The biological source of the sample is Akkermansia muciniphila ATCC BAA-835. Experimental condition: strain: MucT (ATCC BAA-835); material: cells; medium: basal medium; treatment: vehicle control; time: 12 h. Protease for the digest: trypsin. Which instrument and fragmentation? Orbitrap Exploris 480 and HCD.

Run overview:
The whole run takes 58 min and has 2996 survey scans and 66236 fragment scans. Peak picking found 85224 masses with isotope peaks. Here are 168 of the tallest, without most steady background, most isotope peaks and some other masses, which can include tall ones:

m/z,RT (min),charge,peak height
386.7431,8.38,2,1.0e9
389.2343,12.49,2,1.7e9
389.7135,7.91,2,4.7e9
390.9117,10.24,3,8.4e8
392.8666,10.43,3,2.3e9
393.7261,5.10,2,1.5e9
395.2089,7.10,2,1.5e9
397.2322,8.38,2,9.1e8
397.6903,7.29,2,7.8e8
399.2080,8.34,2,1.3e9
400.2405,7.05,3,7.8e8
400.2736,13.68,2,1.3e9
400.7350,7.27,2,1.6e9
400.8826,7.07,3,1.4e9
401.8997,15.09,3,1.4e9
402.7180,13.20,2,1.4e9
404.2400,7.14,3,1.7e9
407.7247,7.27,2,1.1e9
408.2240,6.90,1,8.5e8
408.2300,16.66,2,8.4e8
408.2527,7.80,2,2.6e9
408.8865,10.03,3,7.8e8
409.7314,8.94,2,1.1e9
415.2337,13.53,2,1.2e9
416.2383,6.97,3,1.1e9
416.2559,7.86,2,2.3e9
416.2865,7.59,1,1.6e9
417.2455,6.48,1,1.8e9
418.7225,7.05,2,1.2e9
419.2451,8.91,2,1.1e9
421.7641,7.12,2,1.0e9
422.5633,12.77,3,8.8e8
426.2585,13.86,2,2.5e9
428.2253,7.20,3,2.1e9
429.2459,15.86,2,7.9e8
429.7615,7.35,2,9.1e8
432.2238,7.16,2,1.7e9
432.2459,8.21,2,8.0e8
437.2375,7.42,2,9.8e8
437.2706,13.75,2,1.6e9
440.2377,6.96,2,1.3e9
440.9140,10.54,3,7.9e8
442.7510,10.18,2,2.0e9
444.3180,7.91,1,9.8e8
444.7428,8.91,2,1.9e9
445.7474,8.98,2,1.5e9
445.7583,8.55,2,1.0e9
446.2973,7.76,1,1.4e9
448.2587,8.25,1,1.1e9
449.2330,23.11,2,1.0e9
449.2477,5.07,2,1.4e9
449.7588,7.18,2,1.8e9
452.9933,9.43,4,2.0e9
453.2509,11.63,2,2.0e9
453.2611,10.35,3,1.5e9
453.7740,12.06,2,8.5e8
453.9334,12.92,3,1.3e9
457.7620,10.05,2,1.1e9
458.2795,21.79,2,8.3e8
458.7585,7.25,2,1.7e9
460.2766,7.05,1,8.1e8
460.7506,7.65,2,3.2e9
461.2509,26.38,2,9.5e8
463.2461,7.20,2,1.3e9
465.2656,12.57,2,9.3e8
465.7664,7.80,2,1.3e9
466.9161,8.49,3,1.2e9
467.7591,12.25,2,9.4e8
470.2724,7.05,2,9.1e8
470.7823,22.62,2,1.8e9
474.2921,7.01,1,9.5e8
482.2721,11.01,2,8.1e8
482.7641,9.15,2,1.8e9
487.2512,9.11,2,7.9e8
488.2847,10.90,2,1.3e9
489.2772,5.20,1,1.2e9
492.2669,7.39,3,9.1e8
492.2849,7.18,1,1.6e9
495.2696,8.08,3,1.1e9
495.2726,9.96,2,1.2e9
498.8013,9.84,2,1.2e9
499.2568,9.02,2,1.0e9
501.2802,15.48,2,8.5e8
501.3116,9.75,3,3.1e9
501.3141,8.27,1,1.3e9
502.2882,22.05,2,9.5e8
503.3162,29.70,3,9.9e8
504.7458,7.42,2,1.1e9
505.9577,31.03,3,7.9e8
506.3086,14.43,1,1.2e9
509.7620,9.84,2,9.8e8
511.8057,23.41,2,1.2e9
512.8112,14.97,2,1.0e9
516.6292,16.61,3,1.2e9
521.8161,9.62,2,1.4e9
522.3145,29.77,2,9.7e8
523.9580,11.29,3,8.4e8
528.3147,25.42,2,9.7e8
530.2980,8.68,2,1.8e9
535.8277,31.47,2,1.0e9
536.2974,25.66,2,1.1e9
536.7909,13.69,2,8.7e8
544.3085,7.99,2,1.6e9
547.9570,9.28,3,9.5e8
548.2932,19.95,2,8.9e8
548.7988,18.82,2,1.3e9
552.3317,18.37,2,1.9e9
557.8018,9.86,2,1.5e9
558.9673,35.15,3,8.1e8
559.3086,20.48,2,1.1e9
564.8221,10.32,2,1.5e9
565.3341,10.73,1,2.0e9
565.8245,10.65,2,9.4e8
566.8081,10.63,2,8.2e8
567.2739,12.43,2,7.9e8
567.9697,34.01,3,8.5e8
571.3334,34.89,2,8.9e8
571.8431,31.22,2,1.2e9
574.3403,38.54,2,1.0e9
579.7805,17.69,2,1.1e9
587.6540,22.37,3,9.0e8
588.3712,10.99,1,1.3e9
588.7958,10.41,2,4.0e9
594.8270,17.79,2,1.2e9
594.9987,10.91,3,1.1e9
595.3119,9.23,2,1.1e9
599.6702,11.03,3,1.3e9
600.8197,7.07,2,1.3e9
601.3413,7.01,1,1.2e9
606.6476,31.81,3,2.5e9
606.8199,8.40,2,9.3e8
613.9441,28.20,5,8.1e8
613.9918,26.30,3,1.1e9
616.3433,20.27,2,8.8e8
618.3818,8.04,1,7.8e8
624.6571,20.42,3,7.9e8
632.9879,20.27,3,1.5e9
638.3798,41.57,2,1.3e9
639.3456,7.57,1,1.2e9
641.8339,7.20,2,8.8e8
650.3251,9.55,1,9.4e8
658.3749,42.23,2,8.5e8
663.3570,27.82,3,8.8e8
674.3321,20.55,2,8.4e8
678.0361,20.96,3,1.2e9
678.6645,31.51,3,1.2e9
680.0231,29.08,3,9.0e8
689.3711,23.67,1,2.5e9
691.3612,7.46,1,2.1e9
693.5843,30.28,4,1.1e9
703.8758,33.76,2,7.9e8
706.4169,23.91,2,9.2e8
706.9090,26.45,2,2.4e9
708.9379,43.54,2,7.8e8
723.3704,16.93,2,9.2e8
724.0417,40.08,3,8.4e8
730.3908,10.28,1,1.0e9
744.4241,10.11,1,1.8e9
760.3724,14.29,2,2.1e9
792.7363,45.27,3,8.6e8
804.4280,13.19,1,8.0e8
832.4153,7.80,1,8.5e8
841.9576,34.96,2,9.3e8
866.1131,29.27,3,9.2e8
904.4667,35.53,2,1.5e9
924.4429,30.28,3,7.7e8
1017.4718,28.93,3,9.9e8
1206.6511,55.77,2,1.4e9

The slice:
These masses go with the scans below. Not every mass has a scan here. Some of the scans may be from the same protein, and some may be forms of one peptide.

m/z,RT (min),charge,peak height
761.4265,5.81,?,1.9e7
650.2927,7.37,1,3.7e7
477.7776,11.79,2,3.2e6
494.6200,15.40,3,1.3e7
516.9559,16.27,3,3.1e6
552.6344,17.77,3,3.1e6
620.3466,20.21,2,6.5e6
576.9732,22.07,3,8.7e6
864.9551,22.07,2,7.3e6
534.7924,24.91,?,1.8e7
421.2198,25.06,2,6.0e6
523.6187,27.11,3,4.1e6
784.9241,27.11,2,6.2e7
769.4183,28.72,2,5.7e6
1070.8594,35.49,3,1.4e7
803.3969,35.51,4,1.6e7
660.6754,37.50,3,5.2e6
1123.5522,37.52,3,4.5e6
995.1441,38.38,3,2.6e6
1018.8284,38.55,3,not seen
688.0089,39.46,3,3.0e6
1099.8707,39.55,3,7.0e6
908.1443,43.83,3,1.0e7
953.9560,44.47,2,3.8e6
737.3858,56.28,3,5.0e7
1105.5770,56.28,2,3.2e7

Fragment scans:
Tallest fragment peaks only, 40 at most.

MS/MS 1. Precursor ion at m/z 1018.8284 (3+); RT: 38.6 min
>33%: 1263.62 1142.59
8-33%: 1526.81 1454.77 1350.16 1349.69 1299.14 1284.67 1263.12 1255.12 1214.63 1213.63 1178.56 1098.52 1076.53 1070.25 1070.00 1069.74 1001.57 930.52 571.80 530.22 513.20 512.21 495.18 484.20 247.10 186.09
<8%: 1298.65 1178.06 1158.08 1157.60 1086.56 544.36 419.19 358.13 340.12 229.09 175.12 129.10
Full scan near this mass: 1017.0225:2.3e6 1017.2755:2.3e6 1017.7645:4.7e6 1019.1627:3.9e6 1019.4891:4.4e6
Labelled peaks: y1 at 175.12; b4 at 358.13; int(PDAAE) at 484.20; b6-H2O at 512.21; b6-NH3 at 513.20; b6 at 530.22; y5 at 544.36; y10++ at 571.80; y8 at 930.52; y10 at 1142.59; y11 at 1213.63; y11 isotope at 1214.63; y25++ at 1263.12; y12 at 1284.67; y26++ at 1298.65; y14 at 1454.77
Putative peptide: GDGQTAPDAAELTGNMAGLAAPDWAEGLKAR, probability 0.90
Protein: Thiol:disulfide interchange protein-like protein (Amuc_0343, B2UMX6)

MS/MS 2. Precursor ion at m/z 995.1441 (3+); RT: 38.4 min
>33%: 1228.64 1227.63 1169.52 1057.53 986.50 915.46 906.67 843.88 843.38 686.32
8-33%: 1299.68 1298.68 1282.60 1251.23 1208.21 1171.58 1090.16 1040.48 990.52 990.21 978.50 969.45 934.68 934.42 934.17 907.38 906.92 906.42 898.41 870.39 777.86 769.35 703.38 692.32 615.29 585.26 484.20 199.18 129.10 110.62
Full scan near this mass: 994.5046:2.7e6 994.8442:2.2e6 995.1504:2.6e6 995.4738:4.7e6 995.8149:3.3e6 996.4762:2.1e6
Labelled peaks: y1-H2O at 129.10; int(PDAAE) at 484.20; b12++ at 585.26; b6 at 615.29; b7 at 686.32; b14++ at 692.32; y6 at 703.38; b16-NH3++ at 769.35; b16++ at 777.86; b17++ at 843.38; b17++ isotope at 843.88; b18-NH3++ at 870.39; b9 at 898.41; y8 at 915.46; b10 at 969.45; y9 at 986.50; b11 at 1040.48; y10 at 1057.53; b12 at 1169.52; y12 at 1227.63; y12 isotope at 1228.64; b13 at 1282.60; y13 at 1298.68; y13 isotope at 1299.68
Putative peptide: RGDGQTAPDAAELTGNMAGLAAPDWAEGLK, probability 0.99
Protein: Thiol:disulfide interchange protein-like protein (Amuc_0343, B2UMX6)

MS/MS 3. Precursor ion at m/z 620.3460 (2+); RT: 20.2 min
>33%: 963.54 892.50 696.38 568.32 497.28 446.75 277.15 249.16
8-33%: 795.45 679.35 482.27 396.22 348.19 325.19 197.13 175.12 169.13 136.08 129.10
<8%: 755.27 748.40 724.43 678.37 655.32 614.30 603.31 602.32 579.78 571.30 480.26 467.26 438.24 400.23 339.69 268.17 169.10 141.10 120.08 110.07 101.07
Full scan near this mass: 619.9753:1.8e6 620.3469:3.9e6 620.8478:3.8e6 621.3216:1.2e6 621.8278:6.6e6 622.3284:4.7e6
Labelled peaks: Q immonium at 101.07; Y immonium at 136.08; int(AP-CO) at 141.10; int(AP) at 169.10; int(PV-CO) at 169.13; y1 at 175.12; int(PV) at 197.13; a2 at 249.16; int(APV) at 268.17; b2 at 277.15; int(PVQ) at 325.19; b3 at 348.19; int(APVQ) at 396.22; y4 at 400.23; y9-NH3++ at 438.24; y9++ at 446.75; y5-NH3 at 480.26; y10++ at 482.27; y5 at 497.28; y6 at 568.32; y7-NH3 at 679.35; y7 at 696.38; y8 at 795.45; y9 at 892.50; y10 at 963.54
Putative peptide: YLAPVQAPPGAR, probability 0.99
Protein: Lipolytic protein G-D-S-L family (Amuc_1022, B2UQW3)

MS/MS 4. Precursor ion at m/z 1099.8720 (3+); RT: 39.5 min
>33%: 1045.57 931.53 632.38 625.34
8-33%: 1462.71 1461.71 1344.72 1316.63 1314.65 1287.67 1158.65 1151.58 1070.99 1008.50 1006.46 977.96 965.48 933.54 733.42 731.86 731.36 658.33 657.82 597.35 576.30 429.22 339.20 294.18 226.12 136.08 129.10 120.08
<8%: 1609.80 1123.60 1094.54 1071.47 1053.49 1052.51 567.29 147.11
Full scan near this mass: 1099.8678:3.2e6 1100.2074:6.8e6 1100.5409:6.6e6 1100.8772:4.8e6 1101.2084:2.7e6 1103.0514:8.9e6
Labelled peaks: F immonium at 120.08; y1-H2O at 129.10; Y immonium at 136.08; y1 at 147.11; int(PQ) at 226.12; y2 at 294.18; int(PQI) at 339.20; b4 at 429.22; b11-H2O++ at 567.29; b11++ at 576.30; a6 at 597.35; b6 at 625.34; y5 at 632.38; b12++ at 657.82; b12++ isotope at 658.33; b13++ at 731.36; b13++ isotope at 731.86; y6 at 733.42; y8 at 931.53; b9 at 965.48; y9 at 1045.57; b10 at 1052.51; b11 at 1151.58; y10 at 1158.65; b12 at 1314.65; y12 at 1344.72; b13 at 1461.71; b13 isotope at 1462.71
Putative peptide: TNGRPVPQDSVYFFCNQGEINPTTPQIFK, probability 0.99
Protein: Thiol:disulfide interchange protein-like protein (Amuc_0343, B2UMX6)

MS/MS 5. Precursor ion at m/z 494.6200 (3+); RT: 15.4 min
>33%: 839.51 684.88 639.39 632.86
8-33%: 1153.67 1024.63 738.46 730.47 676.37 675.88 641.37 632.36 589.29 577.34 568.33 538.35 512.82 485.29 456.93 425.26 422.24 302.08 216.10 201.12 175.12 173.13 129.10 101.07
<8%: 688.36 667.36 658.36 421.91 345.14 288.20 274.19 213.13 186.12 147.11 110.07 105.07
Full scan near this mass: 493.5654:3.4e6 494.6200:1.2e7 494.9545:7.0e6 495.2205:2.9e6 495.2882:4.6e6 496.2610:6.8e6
Labelled peaks: Q immonium at 101.07; H immonium at 110.07; a2 at 173.13; y1 at 175.12; int(GK) at 186.12; b2 at 201.12; y3++ at 213.13; int(SQ) at 216.10; y2 at 288.20; int(SQE) at 345.14; y3 at 425.26; y12+++ at 456.93; y9++ at 512.82; y4 at 538.35; y10-H2O++ at 568.33; y10++ at 577.34; y11-H2O++ at 632.36; y11-NH3++ at 632.86; y5 at 639.39; y11++ at 641.37; y12-H2O++ at 675.88; y12-NH3++ at 676.37; y12++ at 684.88; y6 at 738.46; y7 at 839.51; y9 at 1024.63; y10 at 1153.67
Putative peptide: ISQEGKTVTLHLR, probability 0.99
Protein: Thiol:disulfide interchange protein-like protein (Amuc_0343, B2UMX6)

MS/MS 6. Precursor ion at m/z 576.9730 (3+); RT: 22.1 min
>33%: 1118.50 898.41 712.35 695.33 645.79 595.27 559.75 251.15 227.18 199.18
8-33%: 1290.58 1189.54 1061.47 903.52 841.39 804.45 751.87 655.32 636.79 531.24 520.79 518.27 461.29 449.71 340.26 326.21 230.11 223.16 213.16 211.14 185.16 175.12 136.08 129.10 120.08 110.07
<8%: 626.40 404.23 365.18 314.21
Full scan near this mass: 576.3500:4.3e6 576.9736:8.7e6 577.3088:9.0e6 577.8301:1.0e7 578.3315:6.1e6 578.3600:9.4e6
Labelled peaks: H immonium at 110.07; Y immonium at 136.08; y1 at 175.12; int(IV-CO) at 185.16; a2 at 199.18; int(IV) at 213.16; b2 at 227.18; int(TAG) at 230.11; int(IVT) at 314.21; b3 at 340.26; y4 at 404.23; y9++ at 449.71; y5 at 518.27; y10++ at 531.24; y11++ at 559.75; y12++ at 595.27; y13-H2O++ at 636.79; y13++ at 645.79; y6 at 655.32; y14++ at 695.33; y7 at 712.35; y15++ at 751.87; y8 at 841.39; y9 at 898.41; y10 at 1061.47; y11 at 1118.50; y12 at 1189.54; y13 at 1290.58
Putative peptide: ILIVTAGYGEGHNSAAR, probability 0.99
Protein: Monogalactosyldiacylglycerol synthase (Amuc_0973, B2UQS0)

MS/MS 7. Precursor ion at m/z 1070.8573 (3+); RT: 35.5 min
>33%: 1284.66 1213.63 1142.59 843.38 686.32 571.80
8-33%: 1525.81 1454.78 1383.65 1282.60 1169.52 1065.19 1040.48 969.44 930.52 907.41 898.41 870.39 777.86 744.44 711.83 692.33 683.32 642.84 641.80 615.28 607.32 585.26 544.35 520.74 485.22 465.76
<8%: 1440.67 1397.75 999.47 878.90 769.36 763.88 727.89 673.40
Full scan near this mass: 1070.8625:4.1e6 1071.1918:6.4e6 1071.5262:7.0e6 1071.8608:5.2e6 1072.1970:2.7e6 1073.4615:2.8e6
Compared with scan 1, the neutral mass is about 156.09 Da heavier. Shared peaks include that scan's y5, y8, y10, y10++, y11, y12 and y14. Moved by the same mass: scan 1's b6 to 686.32 (b7 here).
Labelled peaks: y8++ at 465.76; b10++ at 485.22; b11++ at 520.74; y5 at 544.35; y10++ at 571.80; b12++ at 585.26; y11++ at 607.32; b6 at 615.28; b13++ at 641.80; y12++ at 642.84; y6 at 673.40; b14-H2O++ at 683.32; b7 at 686.32; b14++ at 692.33; b15-H2O++ at 711.83; y14++ at 727.89; y7 at 744.44; b16++ at 777.86; b17++ at 843.38; b18-NH3++ at 870.39; b18++ at 878.90; b9 at 898.41; b19++ at 907.41; y8 at 930.52; b10 at 969.44; b21++ at 999.47; b11 at 1040.48; prec-NH3+++ at 1065.19; y10 at 1142.59; b12 at 1169.52; y11 at 1213.63; b13 at 1282.60; y12 at 1284.66; b14 at 1383.65; y13 at 1397.75; b15 at 1440.67; y14 at 1454.78; y15 at 1525.81
Putative peptide: RGDGQTAPDAAELTGNMAGLAAPDWAEGLKAR, probability 0.99
Protein: Thiol:disulfide interchange protein-like protein (Amuc_0343, B2UMX6)

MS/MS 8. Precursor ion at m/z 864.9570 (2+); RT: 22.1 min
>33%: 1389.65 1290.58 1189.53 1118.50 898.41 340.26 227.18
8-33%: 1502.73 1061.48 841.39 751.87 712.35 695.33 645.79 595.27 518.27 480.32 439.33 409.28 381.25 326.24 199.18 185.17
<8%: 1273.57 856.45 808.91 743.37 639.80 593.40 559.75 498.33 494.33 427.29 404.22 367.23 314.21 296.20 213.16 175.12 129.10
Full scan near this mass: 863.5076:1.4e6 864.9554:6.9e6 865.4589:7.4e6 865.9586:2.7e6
The same neutral mass as scan 6, in a different charge state and at about the same time. The peaks in common include scan 6's y11, y11++, y12, y12++, y13, y13++, y14++ and y15++.
Labelled peaks: y1 at 175.12; int(IV-CO) at 185.17; a2 at 199.18; int(IV) at 213.16; b2 at 227.18; int(IVT-H2O) at 296.20; int(IVT) at 314.21; int(LIV) at 326.24; b3 at 340.26; y4 at 404.22; int(LIVT) at 427.29; b4 at 439.33; y5 at 518.27; y11++ at 559.75; b6-H2O at 593.40; y12++ at 595.27; y13++ at 645.79; y14++ at 695.33; y7 at 712.35; y15++ at 751.87; y8 at 841.39; y9 at 898.41; y10 at 1061.48; y11 at 1118.50; y12 at 1189.53; y13-NH3 at 1273.57; y13 at 1290.58; y14 at 1389.65; y15 at 1502.73
Putative peptide: ILIVTAGYGEGHNSAAR, probability 0.99
Protein: Monogalactosyldiacylglycerol synthase (Amuc_0973, B2UQS0)

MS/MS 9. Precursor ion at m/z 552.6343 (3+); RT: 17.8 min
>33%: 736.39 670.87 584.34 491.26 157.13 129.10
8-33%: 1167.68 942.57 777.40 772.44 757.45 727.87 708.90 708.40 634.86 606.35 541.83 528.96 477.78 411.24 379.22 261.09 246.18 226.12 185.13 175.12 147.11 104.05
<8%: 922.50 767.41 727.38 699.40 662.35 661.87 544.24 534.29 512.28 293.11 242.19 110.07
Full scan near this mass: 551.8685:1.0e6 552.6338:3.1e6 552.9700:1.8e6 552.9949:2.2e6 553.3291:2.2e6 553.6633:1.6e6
Labelled peaks: M immonium at 104.05; a2 at 157.13; y1 at 175.12; b2 at 185.13; int(PQ) at 226.12; int(ME) at 261.09; y8++ at 477.78; y12+++ at 491.26; y13+++ at 528.96; y9++ at 541.83; y10++ at 606.35; y11-H2O++ at 661.87; y11-NH3++ at 662.35; y11++ at 670.87; y12-H2O++ at 727.38; y12-NH3++ at 727.87; y12++ at 736.39; y6-NH3 at 767.41
Putative peptide: AIMEEKGLPQDRLR, probability 0.90
Protein: Monogalactosyldiacylglycerol synthase (Amuc_0973, B2UQS0)

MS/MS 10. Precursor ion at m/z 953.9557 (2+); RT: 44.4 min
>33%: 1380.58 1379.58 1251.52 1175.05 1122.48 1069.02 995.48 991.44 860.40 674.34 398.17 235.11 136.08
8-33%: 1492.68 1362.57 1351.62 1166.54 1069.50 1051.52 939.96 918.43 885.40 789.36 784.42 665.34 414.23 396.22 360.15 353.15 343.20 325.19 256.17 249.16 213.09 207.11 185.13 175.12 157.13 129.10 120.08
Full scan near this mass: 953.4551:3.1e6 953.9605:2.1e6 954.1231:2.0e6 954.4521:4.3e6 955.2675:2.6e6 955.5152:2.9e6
Labelled peaks: a2 at 157.13; y1 at 175.12; b2 at 185.13; b3 at 256.17; b4-H2O at 325.19; b4 at 343.20; b5-H2O at 396.22; b5 at 414.23; y6 at 674.34; b8 at 784.42; y7 at 789.36; y8 at 860.40; y9 at 991.44; y10 at 1122.48; y11 at 1251.52; y12 at 1379.58; y12 isotope at 1380.58
Putative peptide: ALASALQEMMADGGAQWR isolated at M+1, probability 0.99
Protein: Monogalactosyldiacylglycerol synthase (Amuc_0973, B2UQS0)

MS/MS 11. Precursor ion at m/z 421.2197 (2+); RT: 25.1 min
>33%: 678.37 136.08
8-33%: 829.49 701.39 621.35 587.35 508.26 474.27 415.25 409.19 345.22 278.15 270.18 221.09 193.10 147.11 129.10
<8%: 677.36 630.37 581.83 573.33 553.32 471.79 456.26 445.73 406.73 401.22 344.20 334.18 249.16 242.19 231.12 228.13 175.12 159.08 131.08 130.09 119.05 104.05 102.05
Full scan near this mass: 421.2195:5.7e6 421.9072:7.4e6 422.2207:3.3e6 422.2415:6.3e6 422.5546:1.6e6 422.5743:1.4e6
Labelled peaks: M immonium at 104.05; y1-H2O at 129.10; y1-NH3 at 130.09; Y immonium at 136.08; y1 at 147.11; a2 at 193.10; b2 at 221.09; int(VM) at 231.12; int(GIV) at 270.18; y2 at 278.15; b3 at 334.18; int(IVM) at 344.20; int(GIVM) at 401.22; y3 at 409.19; y4 at 508.26; y5 at 621.35; y6 at 678.37
Putative peptide: YGIVMMK, probability 0.99
Protein: Thiol:disulfide interchange protein-like protein (Amuc_0343, B2UMX6)
Probable co-eluting peptide: TGYLKNLEGLR, charge 3, m/z 421.91; its peaks: b2 at 159.08; y1 at 175.12; y3 at 345.22; y4 at 474.27; y5 at 587.35; b6 at 677.36; y6 at 701.39; y7 at 829.49

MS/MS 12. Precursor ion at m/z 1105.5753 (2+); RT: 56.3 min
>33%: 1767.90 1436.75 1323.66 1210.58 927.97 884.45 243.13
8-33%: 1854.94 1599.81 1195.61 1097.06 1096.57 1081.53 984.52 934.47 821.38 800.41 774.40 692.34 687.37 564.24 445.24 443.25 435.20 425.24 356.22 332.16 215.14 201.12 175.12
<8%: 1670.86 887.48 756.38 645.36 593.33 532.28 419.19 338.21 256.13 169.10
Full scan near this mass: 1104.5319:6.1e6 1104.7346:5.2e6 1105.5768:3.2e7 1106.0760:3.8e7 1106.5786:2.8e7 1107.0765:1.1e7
Labelled peaks: int(PA) at 169.10; y1 at 175.12; int(LS) at 201.12; a2 at 215.14; b2 at 243.13; int(SPA) at 256.13; int(PAY) at 332.16; b3-H2O at 338.21; b3 at 356.22; int(SPAY) at 419.19; b4-H2O at 425.24; y3 at 435.20; b4 at 443.25; int(PAYL) at 445.24; y4 at 564.24; b6-H2O at 593.33; int(PAYLLE) at 687.37; y5 at 692.34; b7 at 774.40; y12++ at 800.41; y6 at 821.38; y14++ at 884.45; b8 at 887.48; y15++ at 927.97; y7 at 934.47; y16++ at 984.52; y8 at 1081.53; prec-H2O++ at 1096.57; prec-NH3++ at 1097.06; y9 at 1210.58; y10 at 1323.66; y11 at 1436.75; y12 at 1599.81; y14 at 1767.90; y15 at 1854.94
Putative peptide: ELLSPAYLLEFLEKEMER, probability 0.99
Protein: Thiol:disulfide interchange protein-like protein (Amuc_0343, B2UMX6)

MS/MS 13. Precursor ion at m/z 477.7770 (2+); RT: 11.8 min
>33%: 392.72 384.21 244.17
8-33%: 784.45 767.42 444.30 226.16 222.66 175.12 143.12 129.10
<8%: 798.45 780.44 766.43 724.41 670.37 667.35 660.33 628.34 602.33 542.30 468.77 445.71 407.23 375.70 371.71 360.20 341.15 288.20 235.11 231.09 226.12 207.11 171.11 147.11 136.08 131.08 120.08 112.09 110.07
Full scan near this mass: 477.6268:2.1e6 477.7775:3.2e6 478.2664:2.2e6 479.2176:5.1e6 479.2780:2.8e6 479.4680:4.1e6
Labelled peaks: R-NH3 immonium at 112.09; a2 at 143.12; b2 at 171.11; y1 at 175.12; int(PQ) at 226.12; y2 at 288.20; int(PQD) at 341.15; y6-NH3++ at 384.21; y6++ at 392.72; y3 at 444.30; prec-H2O++ at 468.77; y4-NH3 at 542.30; b6 at 667.35; y5-NH3 at 670.37; y6-H2O at 766.43; y6-NH3 at 767.42; y6 at 784.45
Putative peptide: GLPQDRLR, probability 0.99
Protein: Monogalactosyldiacylglycerol synthase (Amuc_0973, B2UQS0)

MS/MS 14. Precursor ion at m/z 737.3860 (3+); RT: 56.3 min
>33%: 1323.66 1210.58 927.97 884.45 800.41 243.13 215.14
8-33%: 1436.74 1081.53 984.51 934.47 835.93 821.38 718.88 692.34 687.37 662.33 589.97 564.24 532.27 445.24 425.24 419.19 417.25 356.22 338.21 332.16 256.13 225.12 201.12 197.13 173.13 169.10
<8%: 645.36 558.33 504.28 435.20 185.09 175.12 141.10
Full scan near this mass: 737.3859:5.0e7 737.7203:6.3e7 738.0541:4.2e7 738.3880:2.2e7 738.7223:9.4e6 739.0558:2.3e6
Same neutral mass as scan 12, at another charge and at about the same time. Recurring here: that scan's y8, y9, y10, y11, y12++, y14++, y15++ and y16++.
Labelled peaks: int(PA-CO) at 141.10; int(PA) at 169.10; int(LS-CO) at 173.13; y1 at 175.12; int(SP) at 185.09; int(LS) at 201.12; a2 at 215.14; b2-H2O at 225.12; b2 at 243.13; int(SPA) at 256.13; int(PAY) at 332.16; b3-H2O at 338.21; b3 at 356.22; int(SPAY) at 419.19; b4-H2O at 425.24; y3 at 435.20; int(PAYL) at 445.24; int(PAYLL) at 558.33; y4 at 564.24; y10++ at 662.33; int(PAYLLE) at 687.37; y5 at 692.34; y11++ at 718.88; y12++ at 800.41; y6 at 821.38; y13++ at 835.93; y14++ at 884.45; y15++ at 927.97; y7 at 934.47; y16++ at 984.51; y8 at 1081.53; y9 at 1210.58; y10 at 1323.66; y11 at 1436.74
Putative peptide: ELLSPAYLLEFLEKEMER, probability 0.99
Protein: Thiol:disulfide interchange protein-like protein (Amuc_0343, B2UMX6)

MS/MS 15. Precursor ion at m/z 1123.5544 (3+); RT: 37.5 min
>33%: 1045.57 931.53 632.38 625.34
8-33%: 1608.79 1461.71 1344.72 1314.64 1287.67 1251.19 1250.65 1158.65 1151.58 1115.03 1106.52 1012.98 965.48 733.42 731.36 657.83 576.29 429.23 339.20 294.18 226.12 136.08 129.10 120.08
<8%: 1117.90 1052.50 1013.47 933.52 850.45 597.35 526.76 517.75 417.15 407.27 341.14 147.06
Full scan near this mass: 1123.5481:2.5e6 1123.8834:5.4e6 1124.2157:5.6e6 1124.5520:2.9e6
Relative to scan 4, the neutral mass is about 71.05 Da heavier. The peaks in common include that scan's b13++, y2, y5, y6, y8, y9, y10 and y12.
Labelled peaks: F immonium at 120.08; y1-H2O at 129.10; Y immonium at 136.08; int(PQ) at 226.12; y2 at 294.18; int(PQI) at 339.20; int(PQD) at 341.14; y3 at 407.27; int(C[Propionamide]NQ) at 417.15; b10-H2O++ at 517.75; b10++ at 526.76; b11++ at 576.29; a6 at 597.35; b6 at 625.34; y5 at 632.38; b12++ at 657.83; b13++ at 731.36; y6 at 733.42; b8 at 850.45; y8 at 931.53; b9 at 965.48; y9 at 1045.57; b11 at 1151.58; y10 at 1158.65; b12 at 1314.64; y12 at 1344.72; b13 at 1461.71; b14 at 1608.79
Putative peptide: TNGRPVPQDSVYFFC[Propionamide]NQGEINPTTPQIFK, probability 0.70
Protein: Thiol:disulfide interchange protein-like protein (Amuc_0343, B2UMX6), if the peptide is right

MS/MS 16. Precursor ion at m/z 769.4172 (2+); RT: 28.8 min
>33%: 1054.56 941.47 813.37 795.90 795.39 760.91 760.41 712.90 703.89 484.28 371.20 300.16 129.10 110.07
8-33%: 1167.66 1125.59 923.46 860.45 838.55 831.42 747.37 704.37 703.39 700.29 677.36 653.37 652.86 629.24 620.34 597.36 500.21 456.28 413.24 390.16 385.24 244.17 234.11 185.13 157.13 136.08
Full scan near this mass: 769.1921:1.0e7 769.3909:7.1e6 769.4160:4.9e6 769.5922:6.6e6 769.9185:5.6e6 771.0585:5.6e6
Labelled peaks: H immonium at 110.07; a2 at 157.13; b2 at 185.13; y2 at 234.11; b3 at 300.16; a4 at 385.24; b4 at 413.24; a5 at 456.28; b5 at 484.28; y4 at 500.21; b6 at 597.36; b12++ at 652.86; b12++ isotope at 653.37; y12++ at 677.36; y6 at 700.29; b13++ at 703.39; b13++ isotope at 703.89; prec-H2O++ at 760.41; prec-NH3++ at 760.91; y7 at 813.37; b8 at 838.55; y8-H2O at 923.46; y8 at 941.47; y9 at 1054.56; y10 at 1125.59; b11 at 1167.66
Putative peptide: IADLALKLAEEHTN, probability 0.99
Protein: Monogalactosyldiacylglycerol synthase (Amuc_0973, B2UQS0)

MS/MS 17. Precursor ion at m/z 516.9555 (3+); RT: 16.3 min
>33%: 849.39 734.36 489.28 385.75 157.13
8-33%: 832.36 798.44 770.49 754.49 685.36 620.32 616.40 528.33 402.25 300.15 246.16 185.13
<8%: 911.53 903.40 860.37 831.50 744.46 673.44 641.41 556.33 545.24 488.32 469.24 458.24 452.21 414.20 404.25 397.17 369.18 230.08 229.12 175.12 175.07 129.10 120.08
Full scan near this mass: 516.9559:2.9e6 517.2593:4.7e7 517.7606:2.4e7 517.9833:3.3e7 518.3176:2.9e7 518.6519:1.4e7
Labelled peaks: y1 at 175.12; y2 at 246.16; y4 at 458.24
Putative peptide: LLEKLGGGSHVPDAR, probability 0.60
Protein: Monogalactosyldiacylglycerol synthase (Amuc_0973, B2UQS0), if the peptide is right
Probable co-eluting peptide: ALDNMSGVAR, charge 2, m/z 517.26; its peaks: b2 at 185.13; b3 at 300.15; y4 at 402.25; b4 at 414.20; y5 at 489.28; b5 at 545.24; y6 at 620.32; y7 at 734.36; y8 at 849.39

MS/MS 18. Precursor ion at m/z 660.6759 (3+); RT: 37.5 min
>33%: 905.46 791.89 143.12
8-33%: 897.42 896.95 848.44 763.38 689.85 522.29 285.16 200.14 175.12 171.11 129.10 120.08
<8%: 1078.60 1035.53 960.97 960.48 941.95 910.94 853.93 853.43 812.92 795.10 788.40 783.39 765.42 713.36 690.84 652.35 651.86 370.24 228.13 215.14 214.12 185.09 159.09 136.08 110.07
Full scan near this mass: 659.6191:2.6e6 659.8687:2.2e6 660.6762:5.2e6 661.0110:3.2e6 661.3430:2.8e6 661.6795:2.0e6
Labelled peaks: F immonium at 120.08; Y immonium at 136.08; a2 at 143.12; W immonium at 159.09; b2 at 171.11; y1 at 175.12; int(NL-CO) at 200.14; int(VN) at 214.12; int(NL) at 228.13; b3 at 285.16; y8++ at 522.29; y11++ at 689.85; y12++ at 763.38; y6 at 788.40; y13++ at 791.89; y14++ at 848.44; y15-NH3++ at 896.95; y15++ at 905.46
Putative peptide: AVNLGFGYDRVENALWR, probability 0.99
Protein: Lipolytic protein G-D-S-L family (Amuc_1022, B2UQW3)

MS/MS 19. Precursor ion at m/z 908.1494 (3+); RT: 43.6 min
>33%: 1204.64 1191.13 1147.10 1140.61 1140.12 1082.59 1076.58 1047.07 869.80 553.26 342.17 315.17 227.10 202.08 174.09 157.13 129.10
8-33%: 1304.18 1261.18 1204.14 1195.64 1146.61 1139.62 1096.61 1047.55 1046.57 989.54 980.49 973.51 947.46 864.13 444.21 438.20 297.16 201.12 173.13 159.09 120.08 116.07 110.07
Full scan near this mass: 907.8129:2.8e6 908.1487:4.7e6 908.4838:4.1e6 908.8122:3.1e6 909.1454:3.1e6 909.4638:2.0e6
Labelled peaks: none made
Putative peptide: none found

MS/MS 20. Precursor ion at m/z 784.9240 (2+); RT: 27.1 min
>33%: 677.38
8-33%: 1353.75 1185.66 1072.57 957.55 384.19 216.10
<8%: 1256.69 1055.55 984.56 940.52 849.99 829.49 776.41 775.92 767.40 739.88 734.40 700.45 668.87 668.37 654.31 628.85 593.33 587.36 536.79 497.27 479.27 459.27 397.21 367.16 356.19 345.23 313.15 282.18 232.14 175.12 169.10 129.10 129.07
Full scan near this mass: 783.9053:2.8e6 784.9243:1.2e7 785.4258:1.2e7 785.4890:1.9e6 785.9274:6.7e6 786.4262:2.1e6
Labelled peaks: int(PA) at 169.10; y1 at 175.12; b2 at 216.10; y2 at 232.14; int(PAI) at 282.18; b3 at 313.15; y3 at 345.23; a4 at 356.19; b4-NH3 at 367.16; b4 at 384.19; int(PAID) at 397.21; y4 at 459.27; b5 at 497.27; y9++ at 536.79; y5 at 587.36; y10++ at 593.33; y11++ at 628.85; int(PAIDQE) at 654.31; y12-H2O++ at 668.37; y12-NH3++ at 668.87; y12++ at 677.38; y6 at 700.45; y13++ at 734.40; prec-H2O++ at 775.92; prec-NH3++ at 776.41; y7 at 829.49; y8-NH3 at 940.52; y8 at 957.55; y9-NH3 at 1055.55; y9 at 1072.57; y10 at 1185.66; y11 at 1256.69; y12 at 1353.75
Putative peptide: TNPAIDQELKNLGR, probability 0.99
Protein: Thiol:disulfide interchange protein-like protein (Amuc_0343, B2UMX6)

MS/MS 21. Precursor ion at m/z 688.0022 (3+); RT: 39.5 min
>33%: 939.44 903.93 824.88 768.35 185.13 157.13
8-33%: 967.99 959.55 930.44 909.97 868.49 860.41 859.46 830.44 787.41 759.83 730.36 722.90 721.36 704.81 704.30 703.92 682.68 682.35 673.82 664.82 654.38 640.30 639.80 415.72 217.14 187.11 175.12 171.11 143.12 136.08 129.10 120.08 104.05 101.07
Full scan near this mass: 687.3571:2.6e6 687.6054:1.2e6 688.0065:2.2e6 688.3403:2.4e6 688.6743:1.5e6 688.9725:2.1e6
Labelled peaks: Q immonium at 101.07; M immonium at 104.05; a2 at 157.13; y1 at 175.12; b2 at 185.13; y7++ at 415.72; y11++ at 639.80; y11++ isotope at 640.30; y13-NH3++ at 759.83; y13++ at 768.35; y14++ at 824.88; y7 at 830.44; y15++ at 860.41; y16++ at 903.93; y17-H2O++ at 930.44; y17++ at 939.44
Putative peptide: ALASALQEMMADGGAQWRR, probability 0.90
Protein: Monogalactosyldiacylglycerol synthase (Amuc_0973, B2UQS0)

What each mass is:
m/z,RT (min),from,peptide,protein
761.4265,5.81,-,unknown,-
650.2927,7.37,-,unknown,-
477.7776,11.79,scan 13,GLPQDRLR,Monogalactosyldiacylglycerol synthase (B2UQS0)
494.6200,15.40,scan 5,ISQEGKTVTLHLR,Thiol:disulfide interchange protein-like protein (B2UMX6)
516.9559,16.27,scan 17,LLEKLGGGSHVPDAR (uncertain),"Monogalactosyldiacylglycerol synthase (B2UQS0), if the peptide is right"
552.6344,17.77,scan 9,AIMEEKGLPQDRLR,Monogalactosyldiacylglycerol synthase (B2UQS0)
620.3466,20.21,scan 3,YLAPVQAPPGAR,Lipolytic protein G-D-S-L family (B2UQW3)
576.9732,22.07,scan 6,ILIVTAGYGEGHNSAAR,Monogalactosyldiacylglycerol synthase (B2UQS0)
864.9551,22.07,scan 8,ILIVTAGYGEGHNSAAR,Monogalactosyldiacylglycerol synthase (B2UQS0)
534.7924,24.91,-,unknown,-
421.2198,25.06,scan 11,YGIVMMK,Thiol:disulfide interchange protein-like protein (B2UMX6)
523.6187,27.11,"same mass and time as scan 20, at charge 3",TNPAIDQELKNLGR,Thiol:disulfide interchange protein-like protein (B2UMX6)
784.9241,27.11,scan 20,TNPAIDQELKNLGR,Thiol:disulfide interchange protein-like protein (B2UMX6)
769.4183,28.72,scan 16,IADLALKLAEEHTN,Monogalactosyldiacylglycerol synthase (B2UQS0)
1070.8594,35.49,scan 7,RGDGQTAPDAAELTGNMAGLAAPDWAEGLKAR,Thiol:disulfide interchange protein-like protein (B2UMX6)
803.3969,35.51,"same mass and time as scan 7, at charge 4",RGDGQTAPDAAELTGNMAGLAAPDWAEGLKAR,Thiol:disulfide interchange protein-like protein (B2UMX6)
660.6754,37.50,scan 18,AVNLGFGYDRVENALWR,Lipolytic protein G-D-S-L family (B2UQW3)
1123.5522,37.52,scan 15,TNGRPVPQDSVYFFC[Propionamide]NQGEINPTTPQIFK (uncertain),"Thiol:disulfide interchange protein-like protein (B2UMX6), if the peptide is right"
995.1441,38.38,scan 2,RGDGQTAPDAAELTGNMAGLAAPDWAEGLK,Thiol:disulfide interchange protein-like protein (B2UMX6)
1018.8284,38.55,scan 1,GDGQTAPDAAELTGNMAGLAAPDWAEGLKAR,Thiol:disulfide interchange protein-like protein (B2UMX6)
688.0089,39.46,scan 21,ALASALQEMMADGGAQWRR,Monogalactosyldiacylglycerol synthase (B2UQS0)
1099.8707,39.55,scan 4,TNGRPVPQDSVYFFCNQGEINPTTPQIFK,Thiol:disulfide interchange protein-like protein (B2UMX6)
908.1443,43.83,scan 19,unknown,-
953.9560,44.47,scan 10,ALASALQEMMADGGAQWR isolated at M+1,Monogalactosyldiacylglycerol synthase (B2UQS0)
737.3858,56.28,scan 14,ELLSPAYLLEFLEKEMER,Thiol:disulfide interchange protein-like protein (B2UMX6)
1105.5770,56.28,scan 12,ELLSPAYLLEFLEKEMER,Thiol:disulfide interchange protein-like protein (B2UMX6)

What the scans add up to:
- Scans 1, 2, 4, 5, 7, 11, 12, 14 and 20: 8 peptides of Thiol:disulfide interchange protein-like protein (Amuc_0343, B2UMX6). These scans cover residues 172-245, 714-720, 726-739 and 759-776 of its 776 residues. Scan 15 may belong here too.
- Scans 3 and 18: 2 peptides of Lipolytic protein G-D-S-L family (Amuc_1022, B2UQW3). These scans cover residues 51-62 and 167-183 of its 321 residues.
- Scans 6, 8, 9, 10, 13, 16 and 21: 6 peptides of Monogalactosyldiacylglycerol synthase (Amuc_0973, B2UQS0). These scans cover residues 9-25, 163-176, 327-345 and 362-375 of its 375 residues. Scan 17 may belong here too.